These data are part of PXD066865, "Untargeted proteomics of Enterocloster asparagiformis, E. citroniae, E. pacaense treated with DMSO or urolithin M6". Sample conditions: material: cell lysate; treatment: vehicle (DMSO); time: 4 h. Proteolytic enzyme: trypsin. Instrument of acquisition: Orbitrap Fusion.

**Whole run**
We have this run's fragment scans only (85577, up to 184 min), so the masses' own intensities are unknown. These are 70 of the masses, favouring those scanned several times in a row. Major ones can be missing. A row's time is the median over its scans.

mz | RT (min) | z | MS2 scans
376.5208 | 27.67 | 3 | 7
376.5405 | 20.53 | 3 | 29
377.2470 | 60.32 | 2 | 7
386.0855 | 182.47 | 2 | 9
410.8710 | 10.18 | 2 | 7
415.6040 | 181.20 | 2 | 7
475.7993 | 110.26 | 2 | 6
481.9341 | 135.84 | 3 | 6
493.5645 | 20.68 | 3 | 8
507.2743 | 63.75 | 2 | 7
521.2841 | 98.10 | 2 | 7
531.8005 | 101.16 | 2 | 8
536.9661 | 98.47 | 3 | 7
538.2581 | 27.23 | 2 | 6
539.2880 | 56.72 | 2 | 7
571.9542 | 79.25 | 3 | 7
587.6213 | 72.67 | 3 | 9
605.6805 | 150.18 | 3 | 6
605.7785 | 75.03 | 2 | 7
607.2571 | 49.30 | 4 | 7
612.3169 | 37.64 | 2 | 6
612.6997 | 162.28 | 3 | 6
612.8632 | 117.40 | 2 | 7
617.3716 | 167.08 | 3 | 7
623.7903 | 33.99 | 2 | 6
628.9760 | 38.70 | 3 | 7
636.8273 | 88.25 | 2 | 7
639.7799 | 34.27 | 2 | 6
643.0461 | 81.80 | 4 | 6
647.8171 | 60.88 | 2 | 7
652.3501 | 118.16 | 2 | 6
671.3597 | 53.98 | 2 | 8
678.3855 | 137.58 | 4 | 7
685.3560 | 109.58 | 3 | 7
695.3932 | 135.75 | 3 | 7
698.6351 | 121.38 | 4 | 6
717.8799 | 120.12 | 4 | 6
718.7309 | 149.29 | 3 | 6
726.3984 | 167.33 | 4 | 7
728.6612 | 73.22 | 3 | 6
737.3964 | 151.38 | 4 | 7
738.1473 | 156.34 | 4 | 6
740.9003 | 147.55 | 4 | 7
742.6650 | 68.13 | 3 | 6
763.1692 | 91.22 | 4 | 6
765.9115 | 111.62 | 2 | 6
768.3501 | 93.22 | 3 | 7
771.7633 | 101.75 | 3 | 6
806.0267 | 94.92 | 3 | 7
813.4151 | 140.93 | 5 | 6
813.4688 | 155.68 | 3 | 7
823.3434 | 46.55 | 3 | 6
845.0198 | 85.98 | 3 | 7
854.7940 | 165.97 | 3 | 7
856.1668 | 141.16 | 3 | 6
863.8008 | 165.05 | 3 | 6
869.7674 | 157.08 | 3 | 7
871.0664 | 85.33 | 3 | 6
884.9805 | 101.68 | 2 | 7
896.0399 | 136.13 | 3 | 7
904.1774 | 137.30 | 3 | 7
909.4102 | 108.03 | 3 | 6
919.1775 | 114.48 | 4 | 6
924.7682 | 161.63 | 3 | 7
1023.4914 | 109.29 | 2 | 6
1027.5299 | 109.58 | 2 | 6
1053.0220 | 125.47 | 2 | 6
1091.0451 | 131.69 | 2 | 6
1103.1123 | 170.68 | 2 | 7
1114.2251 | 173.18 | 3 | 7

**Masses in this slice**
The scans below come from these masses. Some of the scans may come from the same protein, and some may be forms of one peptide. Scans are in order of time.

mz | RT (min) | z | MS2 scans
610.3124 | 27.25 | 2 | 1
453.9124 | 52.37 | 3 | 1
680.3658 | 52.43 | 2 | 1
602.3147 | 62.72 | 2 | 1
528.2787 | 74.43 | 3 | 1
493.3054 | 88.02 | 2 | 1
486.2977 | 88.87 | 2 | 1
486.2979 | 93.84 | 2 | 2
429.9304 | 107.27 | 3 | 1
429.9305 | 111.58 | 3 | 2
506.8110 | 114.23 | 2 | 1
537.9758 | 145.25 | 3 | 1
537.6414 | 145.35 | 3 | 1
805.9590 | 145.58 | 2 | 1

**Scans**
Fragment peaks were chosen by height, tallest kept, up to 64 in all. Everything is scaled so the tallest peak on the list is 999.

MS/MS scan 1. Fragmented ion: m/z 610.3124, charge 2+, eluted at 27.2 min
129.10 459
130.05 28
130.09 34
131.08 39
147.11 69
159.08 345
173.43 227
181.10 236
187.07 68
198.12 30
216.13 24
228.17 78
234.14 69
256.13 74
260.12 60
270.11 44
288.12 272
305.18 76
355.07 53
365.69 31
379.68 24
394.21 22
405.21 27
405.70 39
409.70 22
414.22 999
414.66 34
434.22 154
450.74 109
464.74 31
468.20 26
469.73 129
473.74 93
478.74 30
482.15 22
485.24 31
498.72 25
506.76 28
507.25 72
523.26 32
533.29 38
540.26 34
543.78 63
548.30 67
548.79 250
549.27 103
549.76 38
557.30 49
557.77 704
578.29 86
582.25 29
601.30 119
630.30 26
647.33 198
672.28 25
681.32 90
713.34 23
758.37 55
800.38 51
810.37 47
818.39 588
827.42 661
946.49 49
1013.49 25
Matches: unassigned

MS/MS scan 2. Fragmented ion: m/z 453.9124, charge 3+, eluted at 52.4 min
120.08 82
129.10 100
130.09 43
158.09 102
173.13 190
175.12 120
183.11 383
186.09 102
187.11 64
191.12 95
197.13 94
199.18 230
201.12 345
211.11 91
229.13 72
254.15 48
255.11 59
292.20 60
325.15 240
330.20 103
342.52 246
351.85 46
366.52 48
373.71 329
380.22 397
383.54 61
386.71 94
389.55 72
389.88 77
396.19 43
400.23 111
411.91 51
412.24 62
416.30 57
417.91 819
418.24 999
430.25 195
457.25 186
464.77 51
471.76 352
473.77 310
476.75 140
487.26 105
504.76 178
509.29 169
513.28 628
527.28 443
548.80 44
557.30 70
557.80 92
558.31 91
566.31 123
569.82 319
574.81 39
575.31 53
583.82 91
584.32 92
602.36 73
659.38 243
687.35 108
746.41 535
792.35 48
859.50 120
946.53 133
Matches:
1) EVNASLSGGELKR	99%
Protein: ATP-binding cassette domain-containing protein (ABID13_001066, A0A3E2VL74, Enterocloster citroniae)
Fragment annotation: y_1-17 158.09, y_1 175.12, a_2 201.12, b_2-18 211.11, b_3-18 325.15, y_6^2+ 330.20, y_7^2+ 373.71, b_4-18 396.19, y_3 416.30, y_8^2+ 430.25, y_9-18^2+ 464.77, y_9^2+ 473.77, y_10^2+ 509.29, y_11-18^2+ 557.30, y_11-17^2+ 557.80, y_11^2+ 566.31, y_5 602.36, y_6 659.38, y_7 746.41, y_8 859.50, y_9 946.53

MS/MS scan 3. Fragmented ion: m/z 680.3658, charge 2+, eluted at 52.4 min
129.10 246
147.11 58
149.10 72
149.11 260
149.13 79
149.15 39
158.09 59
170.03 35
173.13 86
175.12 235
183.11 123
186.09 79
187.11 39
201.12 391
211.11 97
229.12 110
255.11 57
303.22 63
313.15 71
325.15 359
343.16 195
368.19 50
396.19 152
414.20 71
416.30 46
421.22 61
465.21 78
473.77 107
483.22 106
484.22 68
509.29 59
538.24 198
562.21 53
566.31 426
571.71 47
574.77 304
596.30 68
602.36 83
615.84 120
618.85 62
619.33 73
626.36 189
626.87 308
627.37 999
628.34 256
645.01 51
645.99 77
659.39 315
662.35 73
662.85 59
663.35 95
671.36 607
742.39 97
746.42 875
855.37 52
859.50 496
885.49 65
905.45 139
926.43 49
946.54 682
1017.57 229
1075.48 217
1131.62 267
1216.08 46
The same neutral mass as scan 2, in a different charge state and at about the same time. The peaks in common include that scan's y_5, y_6, y_7, y_8, y_9, y_9^2+, y_10^2+ and y_11^2+.
Matches:
1) EVNASLSGGELKR	99%
Protein: ATP-binding cassette domain-containing protein (ABID13_001066, A0A3E2VL74, Enterocloster citroniae)
Fragment annotation: y_1-17 158.09, y_1 175.12, int. NA 186.09, a_2 201.12, b_2-18 211.11, b_2 229.12, y_2 303.22, b_3-18 325.15, b_3 343.16, b_4-18 396.19, b_4 414.20, y_3 416.30, y_9^2+ 473.77, b_5-18 483.22, y_10^2+ 509.29, y_11^2+ 566.31, b_6-18 596.30, y_5 602.36, y_12^2+ 615.84, y_6 659.39, prec-18^2+ 671.36, y_7 746.42, y_8 859.50, b_10-18 926.43, y_9 946.54, y_10 1017.57, y_11 1131.62

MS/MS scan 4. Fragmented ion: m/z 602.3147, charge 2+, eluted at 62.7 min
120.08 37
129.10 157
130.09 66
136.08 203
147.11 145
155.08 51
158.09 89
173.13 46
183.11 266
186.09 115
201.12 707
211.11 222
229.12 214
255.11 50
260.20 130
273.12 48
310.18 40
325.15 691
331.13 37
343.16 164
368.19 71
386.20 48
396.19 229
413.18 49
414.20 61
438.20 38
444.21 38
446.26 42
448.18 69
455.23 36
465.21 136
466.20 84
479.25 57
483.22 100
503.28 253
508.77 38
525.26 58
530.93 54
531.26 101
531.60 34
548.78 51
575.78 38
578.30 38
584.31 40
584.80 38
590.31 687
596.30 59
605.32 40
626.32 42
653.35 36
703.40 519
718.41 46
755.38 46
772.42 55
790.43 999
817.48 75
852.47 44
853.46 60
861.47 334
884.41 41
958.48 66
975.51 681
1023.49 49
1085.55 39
Against scan 2, the neutral mass is about 156.10 Da lighter. Shifted by that mass: scan 2's y_3 to 260.20 (y_2 here), y_5 to 446.26 (y_4 here), y_6 to 503.28 (y_5 here), y_7 to 590.31 (y_6 here), y_8 to 703.40 (y_7 here).
Matches:
1) EVNASLSGGELK	99%
Protein: ATP-binding cassette domain-containing protein (ABID13_001066, A0A3E2VL74, Enterocloster citroniae)
Fragment annotation: y_1-18 129.10, y_1-17 130.09, y_1 147.11, int. NA-28 158.09, int. NA 186.09, a_2 201.12, b_2-18 211.11, b_2 229.12, int. NAS-18 255.11, y_2 260.20, int. NAS 273.12, b_3-18 325.15, int. SGGE 331.13, b_3 343.16, a_4 386.20, b_4-18 396.19, b_4 414.20, y_4 446.26, y_10-18^2+ 479.25, b_5-18 483.22, y_5 503.28, y_6 590.31, b_6-18 596.30, y_7 703.40, y_8-18 772.42, y_8 790.43, y_9 861.47, y_10-17 958.48, y_10 975.51

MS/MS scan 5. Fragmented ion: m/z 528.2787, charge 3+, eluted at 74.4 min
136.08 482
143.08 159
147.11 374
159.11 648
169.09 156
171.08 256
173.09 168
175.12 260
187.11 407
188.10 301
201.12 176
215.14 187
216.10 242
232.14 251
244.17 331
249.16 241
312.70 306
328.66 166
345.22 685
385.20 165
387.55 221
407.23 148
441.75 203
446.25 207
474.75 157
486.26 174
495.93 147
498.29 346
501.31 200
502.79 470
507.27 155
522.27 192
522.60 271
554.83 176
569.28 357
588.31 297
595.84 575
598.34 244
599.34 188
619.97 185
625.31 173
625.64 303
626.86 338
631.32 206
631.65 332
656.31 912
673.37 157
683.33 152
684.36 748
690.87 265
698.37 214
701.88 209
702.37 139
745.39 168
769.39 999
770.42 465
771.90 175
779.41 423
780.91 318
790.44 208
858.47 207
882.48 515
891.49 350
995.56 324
Matches:
1) NTN(deam)GSILIISHQER	90%
Protein: ATP-binding cassette domain-containing protein (ABID13_001066, A0A3E2VL74, Enterocloster citroniae)
Fragment annotation: y_1 175.12, a_2 188.10, b_2 216.10, y_5^2+ 328.66, y_6^2+ 385.20, y_7^2+ 441.75, y_8^2+ 498.29, prec-18^3+ 522.27, prec-17^3+ 522.60, y_9^2+ 554.83, y_4 569.28, y_10^2+ 598.34, y_11^2+ 626.86, y_5 656.31, b_7-18 683.33, y_12^2+ 684.36, y_6 769.39, y_7 882.48, y_8 995.56

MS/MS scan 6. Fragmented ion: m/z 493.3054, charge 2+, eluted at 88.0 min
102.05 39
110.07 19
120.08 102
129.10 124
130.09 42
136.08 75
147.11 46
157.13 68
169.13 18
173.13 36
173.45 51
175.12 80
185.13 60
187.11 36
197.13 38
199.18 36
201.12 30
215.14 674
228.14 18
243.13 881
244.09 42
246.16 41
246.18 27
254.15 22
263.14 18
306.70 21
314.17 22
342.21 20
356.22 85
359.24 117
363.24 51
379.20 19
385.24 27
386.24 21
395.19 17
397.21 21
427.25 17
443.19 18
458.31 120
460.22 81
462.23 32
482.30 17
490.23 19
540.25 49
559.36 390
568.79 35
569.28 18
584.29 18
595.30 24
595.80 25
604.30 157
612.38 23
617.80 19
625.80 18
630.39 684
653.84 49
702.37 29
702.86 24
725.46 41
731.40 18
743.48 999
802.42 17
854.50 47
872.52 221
Matches:
1) IEIATVIAR	99%
Protein: ATP-binding cassette domain-containing protein (ABID13_001066, A0A3E2VL74, Enterocloster citroniae)
Fragment annotation: immonium E 102.05, int. IA-28 157.13, int. TV-28 173.13, y_1 175.12, int. IA 185.13, int. TV 201.12, a_2 215.14, b_2 243.13, y_2 246.16, y_6-18^2+ 306.70, int. EIA 314.17, y_3-17 342.21, b_3 356.22, y_3 359.24, y_7-18^2+ 363.24, int. IATV 385.24, b_4 427.25, y_4 458.31, y_5 559.36, y_6-18 612.38, y_6 630.39, y_7-18 725.46, y_7 743.48, y_8-18 854.50, y_8 872.52

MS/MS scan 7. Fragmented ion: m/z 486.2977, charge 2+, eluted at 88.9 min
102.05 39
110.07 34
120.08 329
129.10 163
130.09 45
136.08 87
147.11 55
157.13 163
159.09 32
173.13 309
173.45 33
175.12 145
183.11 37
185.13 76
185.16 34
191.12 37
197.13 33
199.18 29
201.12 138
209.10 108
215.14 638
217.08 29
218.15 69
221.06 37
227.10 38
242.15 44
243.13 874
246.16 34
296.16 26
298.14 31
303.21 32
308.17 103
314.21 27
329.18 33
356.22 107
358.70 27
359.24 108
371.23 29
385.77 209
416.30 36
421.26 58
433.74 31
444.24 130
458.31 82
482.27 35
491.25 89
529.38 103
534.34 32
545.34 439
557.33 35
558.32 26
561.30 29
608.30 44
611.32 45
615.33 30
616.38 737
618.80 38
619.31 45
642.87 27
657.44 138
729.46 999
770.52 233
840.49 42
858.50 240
Matches:
1) IEIASVLAR	50%
2) IEIASVIAR	50%
Protein: a variant or close relative of ATP-binding cassette domain-containing protein (ABID13_001066, A0A3E2VL74, Enterocloster citroniae)
Fragment annotation, taking the likeliest candidate: immonium E 102.05, int. IA-28 157.13, y_1 175.12, int. IA 185.13, a_2 215.14, b_2 243.13, y_2 246.16, b_3 356.22, y_3 359.24, int. IASV 371.23, y_4 458.31, y_5 545.34, y_6 616.38, y_7 729.46, y_8-18 840.49, y_8 858.50

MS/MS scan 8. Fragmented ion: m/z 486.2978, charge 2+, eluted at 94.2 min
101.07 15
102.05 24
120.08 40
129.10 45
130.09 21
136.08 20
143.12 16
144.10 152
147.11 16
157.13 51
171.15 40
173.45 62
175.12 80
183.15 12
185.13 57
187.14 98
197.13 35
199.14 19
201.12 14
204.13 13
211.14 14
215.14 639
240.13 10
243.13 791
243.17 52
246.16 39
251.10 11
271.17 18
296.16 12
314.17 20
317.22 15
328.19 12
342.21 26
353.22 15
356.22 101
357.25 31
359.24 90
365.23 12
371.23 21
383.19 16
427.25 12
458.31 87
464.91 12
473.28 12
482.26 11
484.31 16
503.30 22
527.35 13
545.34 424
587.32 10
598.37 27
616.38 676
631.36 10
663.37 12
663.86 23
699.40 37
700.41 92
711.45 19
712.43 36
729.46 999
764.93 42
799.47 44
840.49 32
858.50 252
Matches:
1) IEIASVLAR	50%
2) IEIASVIAR	50%
Protein: a variant or close relative of ATP-binding cassette domain-containing protein (ABID13_001066, A0A3E2VL74, Enterocloster citroniae)
Fragment annotation, taking the likeliest candidate: immonium E 102.05, int. IA-28 157.13, y_1 175.12, int. IA 185.13, a_2 215.14, b_2 243.13, y_2 246.16, int. EIA-18 296.16, int. EIA 314.17, y_3-17 342.21, b_3 356.22, y_3 359.24, y_7^2+ 365.23, int. IASV 371.23, b_4 427.25, y_4 458.31, y_5 545.34, y_6-18 598.37, y_6 616.38, y_7-18 711.45, y_7-17 712.43, y_7 729.46, y_8-18 840.49, y_8 858.50

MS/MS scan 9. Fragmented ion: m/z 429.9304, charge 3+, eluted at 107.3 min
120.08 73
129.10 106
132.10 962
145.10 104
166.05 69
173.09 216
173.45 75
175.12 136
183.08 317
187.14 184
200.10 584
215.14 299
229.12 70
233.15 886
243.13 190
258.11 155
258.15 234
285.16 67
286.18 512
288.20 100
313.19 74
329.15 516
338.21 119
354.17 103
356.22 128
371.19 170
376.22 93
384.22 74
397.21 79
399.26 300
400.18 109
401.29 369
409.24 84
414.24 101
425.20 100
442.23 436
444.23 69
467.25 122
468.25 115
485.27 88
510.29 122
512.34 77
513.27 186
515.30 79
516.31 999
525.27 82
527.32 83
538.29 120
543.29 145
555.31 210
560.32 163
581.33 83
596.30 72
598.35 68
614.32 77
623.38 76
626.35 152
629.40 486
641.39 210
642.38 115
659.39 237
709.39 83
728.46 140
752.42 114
Matches:
1) FKGVQVLDLLR	50%
2) FKGVQVLDLIR	50%
Protein: ATP-binding cassette domain-containing protein (ABID13_001066, A0A3E2VL74, Enterocloster citroniae)
Fragment annotation, taking the likeliest candidate: immonium F 120.08, y_1 175.12, int. GVQ 285.16, y_2 288.20, y_9^3+ 338.21, int. GVQV 384.22, y_3 401.29, y_4 516.31, b_5-17 543.29, b_5 560.32, y_5 629.40, b_6 659.39, y_6 728.46
Probable second peptide in the scan: AQEILATI, charge 2, m/z 429.75; its peaks: y_1 132.10, b_2 200.10, y_2 233.15, b_3 329.15, b_4 442.23, b_5 555.31, b_6 626.35

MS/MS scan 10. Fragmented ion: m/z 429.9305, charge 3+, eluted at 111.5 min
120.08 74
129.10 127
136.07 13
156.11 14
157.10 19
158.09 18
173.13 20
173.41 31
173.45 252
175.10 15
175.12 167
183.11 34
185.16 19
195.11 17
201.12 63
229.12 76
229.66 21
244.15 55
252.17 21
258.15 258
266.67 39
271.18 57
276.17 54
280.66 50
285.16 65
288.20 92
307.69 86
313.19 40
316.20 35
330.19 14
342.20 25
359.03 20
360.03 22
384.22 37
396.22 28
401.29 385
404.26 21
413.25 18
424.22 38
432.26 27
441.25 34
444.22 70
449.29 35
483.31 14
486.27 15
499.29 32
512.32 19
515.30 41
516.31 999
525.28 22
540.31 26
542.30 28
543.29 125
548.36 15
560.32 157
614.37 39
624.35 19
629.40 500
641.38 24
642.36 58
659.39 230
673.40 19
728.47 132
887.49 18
Matches:
1) FKGVQVLDLLR	50%
2) FKGVQVLDLIR	50%
Protein: ATP-binding cassette domain-containing protein (ABID13_001066, A0A3E2VL74, Enterocloster citroniae)
Fragment annotation, taking the likeliest candidate: immonium F 120.08, int. GV-28 129.10, int. GV 157.10, y_1-17 158.09, y_1 175.12, int. LD-28 201.12, int. LD 229.12, y_2-17 271.18, b_2 276.17, b_5^2+ 280.66, int. GVQ 285.16, y_2 288.20, b_6^2+ 330.19, int. LDL 342.20, int. GVQV 384.22, y_3 401.29, a_4 404.26, int. KGVQ 413.25, b_4 432.26, y_4-17 499.29, y_4 516.31, b_5-18 542.30, b_5-17 543.29, b_5 560.32, y_5 629.40, b_6-18 641.38, b_6-17 642.36, b_6 659.39, y_6 728.47, b_8 887.49

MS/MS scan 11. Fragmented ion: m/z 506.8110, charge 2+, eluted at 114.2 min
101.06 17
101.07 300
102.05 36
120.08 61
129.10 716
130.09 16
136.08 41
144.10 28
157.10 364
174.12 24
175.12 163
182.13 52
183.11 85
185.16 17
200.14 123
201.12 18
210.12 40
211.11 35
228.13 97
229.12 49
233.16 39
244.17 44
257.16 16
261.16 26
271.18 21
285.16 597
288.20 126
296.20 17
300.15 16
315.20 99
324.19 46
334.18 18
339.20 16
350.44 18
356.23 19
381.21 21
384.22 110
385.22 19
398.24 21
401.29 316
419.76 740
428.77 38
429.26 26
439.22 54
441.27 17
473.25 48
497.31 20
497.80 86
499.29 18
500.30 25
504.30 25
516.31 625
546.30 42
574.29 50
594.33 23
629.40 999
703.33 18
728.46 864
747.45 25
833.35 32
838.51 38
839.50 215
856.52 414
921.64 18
Matches:
1) GVQVLDLLR	50%
2) GVQVLDLIR	50%
Protein: ATP-binding cassette domain-containing protein (ABID13_001066, A0A3E2VL74, Enterocloster citroniae)
Fragment annotation, taking the likeliest candidate: immonium Q 101.07, a_2 129.10, b_2 157.10, y_1 175.12, int. VQ-28 200.14, int. LD-28 201.12, int. VQ 228.13, int. LD 229.12, a_3 257.16, y_2-17 271.18, b_3 285.16, y_2 288.20, y_5^2+ 315.20, a_4 356.23, b_4 384.22, y_3 401.29, y_7-18^2+ 419.76, y_7^2+ 428.77, int. VLDL 441.27, b_5 497.31, prec-18^2+ 497.80, y_4 516.31, b_6-18 594.33, y_5 629.40, y_6 728.46, b_8 838.51, y_7-17 839.50, y_7 856.52

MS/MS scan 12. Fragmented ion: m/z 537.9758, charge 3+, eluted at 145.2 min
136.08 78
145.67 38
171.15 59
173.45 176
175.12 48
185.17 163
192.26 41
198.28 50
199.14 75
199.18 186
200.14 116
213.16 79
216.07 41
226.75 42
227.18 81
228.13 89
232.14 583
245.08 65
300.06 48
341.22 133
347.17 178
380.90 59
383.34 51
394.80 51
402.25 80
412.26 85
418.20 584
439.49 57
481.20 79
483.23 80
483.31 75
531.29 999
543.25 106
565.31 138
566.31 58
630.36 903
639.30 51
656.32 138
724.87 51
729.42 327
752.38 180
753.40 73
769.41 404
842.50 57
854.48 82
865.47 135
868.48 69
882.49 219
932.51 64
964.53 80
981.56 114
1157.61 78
Matches:
1) ILNIADEIVVIADGR with an M+1 precursor	99%
Protein: ATP-binding cassette domain-containing protein (ABID13_001066, A0A3E2VL74, Enterocloster citroniae)
Fragment annotation: int. VV-28 171.15, y_1 175.12, int. IV-28 185.17, int. VV 199.14, a_2 199.18, int. LN-28 200.14, int. IV 213.16, b_2 227.18, int. LN 228.13, y_2 232.14, int. DE 245.08, b_3 341.22, y_3 347.17, int. LNIA 412.26, y_4 418.20, y_5 531.29, y_6 630.36, y_7 729.42, b_7-17 752.38, b_7 769.41, y_8 842.50, b_8-17 865.47, b_8 882.49, b_9-17 964.53, b_9 981.56, y_11 1157.61

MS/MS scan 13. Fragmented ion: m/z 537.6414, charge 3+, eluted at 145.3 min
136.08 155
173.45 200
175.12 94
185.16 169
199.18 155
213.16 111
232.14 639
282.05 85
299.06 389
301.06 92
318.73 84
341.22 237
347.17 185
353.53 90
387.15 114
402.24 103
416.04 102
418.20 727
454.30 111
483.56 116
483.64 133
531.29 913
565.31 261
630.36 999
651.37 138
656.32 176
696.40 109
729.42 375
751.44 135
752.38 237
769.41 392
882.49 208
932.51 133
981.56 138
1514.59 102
Matches:
1) ILNIADEIVVIADGR	99%
Protein: ATP-binding cassette domain-containing protein (ABID13_001066, A0A3E2VL74, Enterocloster citroniae)
Fragment annotation: y_1 175.12, int. IV-28 185.16, a_2 199.18, int. IV 213.16, y_2 232.14, b_3 341.22, y_3 347.17, y_4 418.20, b_4 454.30, y_5 531.29, y_6 630.36, y_7 729.42, b_7-17 752.38, b_7 769.41, b_8 882.49, b_9 981.56

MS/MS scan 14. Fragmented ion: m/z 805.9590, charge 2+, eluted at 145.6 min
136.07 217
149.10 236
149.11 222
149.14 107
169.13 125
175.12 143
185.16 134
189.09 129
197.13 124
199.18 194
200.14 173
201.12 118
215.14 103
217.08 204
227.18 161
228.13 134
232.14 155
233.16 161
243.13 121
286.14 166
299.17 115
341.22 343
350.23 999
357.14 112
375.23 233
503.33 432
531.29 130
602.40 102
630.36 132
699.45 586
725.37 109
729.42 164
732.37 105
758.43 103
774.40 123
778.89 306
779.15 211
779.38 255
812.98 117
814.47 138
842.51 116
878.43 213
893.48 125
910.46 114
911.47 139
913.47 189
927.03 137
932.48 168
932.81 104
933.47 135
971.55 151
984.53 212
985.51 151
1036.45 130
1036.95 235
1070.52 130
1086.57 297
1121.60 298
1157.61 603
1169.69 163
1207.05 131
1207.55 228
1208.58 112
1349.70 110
The same neutral mass as scan 13, at another charge and at about the same time. The peaks in common include that scan's b_3, y_1, y_2, y_5, y_6 and y_7.
Matches:
1) ILNIADEIVVIADGR	99%
Protein: ATP-binding cassette domain-containing protein (ABID13_001066, A0A3E2VL74, Enterocloster citroniae)
Fragment annotation: y_1 175.12, a_2 199.18, b_2 227.18, y_2 232.14, int. NIA 299.17, b_3 341.22, y_5 531.29, y_6 630.36, y_7 729.42, y_8 842.51, y_9 971.55, y_10 1086.57, y_11 1157.61

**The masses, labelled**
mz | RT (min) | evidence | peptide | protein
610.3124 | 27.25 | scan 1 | unknown | -
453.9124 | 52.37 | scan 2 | EVNASLSGGELKR | ATP-binding cassette domain-containing protein (A0A3E2VL74)
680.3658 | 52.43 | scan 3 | EVNASLSGGELKR | ATP-binding cassette domain-containing protein (A0A3E2VL74)
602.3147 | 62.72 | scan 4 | EVNASLSGGELK | ATP-binding cassette domain-containing protein (A0A3E2VL74)
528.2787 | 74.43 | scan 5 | NTN(deam)GSILIISHQER | ATP-binding cassette domain-containing protein (A0A3E2VL74)
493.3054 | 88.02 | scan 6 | IEIATVIAR | ATP-binding cassette domain-containing protein (A0A3E2VL74)
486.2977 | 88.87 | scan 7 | IEIASVLAR (I or L uncertain) | a variant or close relative of ATP-binding cassette domain-containing protein (A0A3E2VL74)
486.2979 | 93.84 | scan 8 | IEIASVLAR (I or L uncertain) | a variant or close relative of ATP-binding cassette domain-containing protein (A0A3E2VL74)
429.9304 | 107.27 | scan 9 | FKGVQVLDLLR (I or L uncertain) | ATP-binding cassette domain-containing protein (A0A3E2VL74)
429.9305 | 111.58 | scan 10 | FKGVQVLDLLR (I or L uncertain) | ATP-binding cassette domain-containing protein (A0A3E2VL74)
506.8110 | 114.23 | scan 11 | GVQVLDLLR (I or L uncertain) | ATP-binding cassette domain-containing protein (A0A3E2VL74)
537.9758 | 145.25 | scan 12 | ILNIADEIVVIADGR with an M+1 precursor | ATP-binding cassette domain-containing protein (A0A3E2VL74)
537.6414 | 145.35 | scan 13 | ILNIADEIVVIADGR | ATP-binding cassette domain-containing protein (A0A3E2VL74)
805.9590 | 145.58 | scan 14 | ILNIADEIVVIADGR | ATP-binding cassette domain-containing protein (A0A3E2VL74)

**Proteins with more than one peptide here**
- Scans 2, 3, 4, 5, 6, 7, 8, 9, 10, 11, 12, 13 and 14: 8 peptides of ATP-binding cassette domain-containing protein (ABID13_001066, A0A3E2VL74, Enterocloster citroniae) or of its close relatives.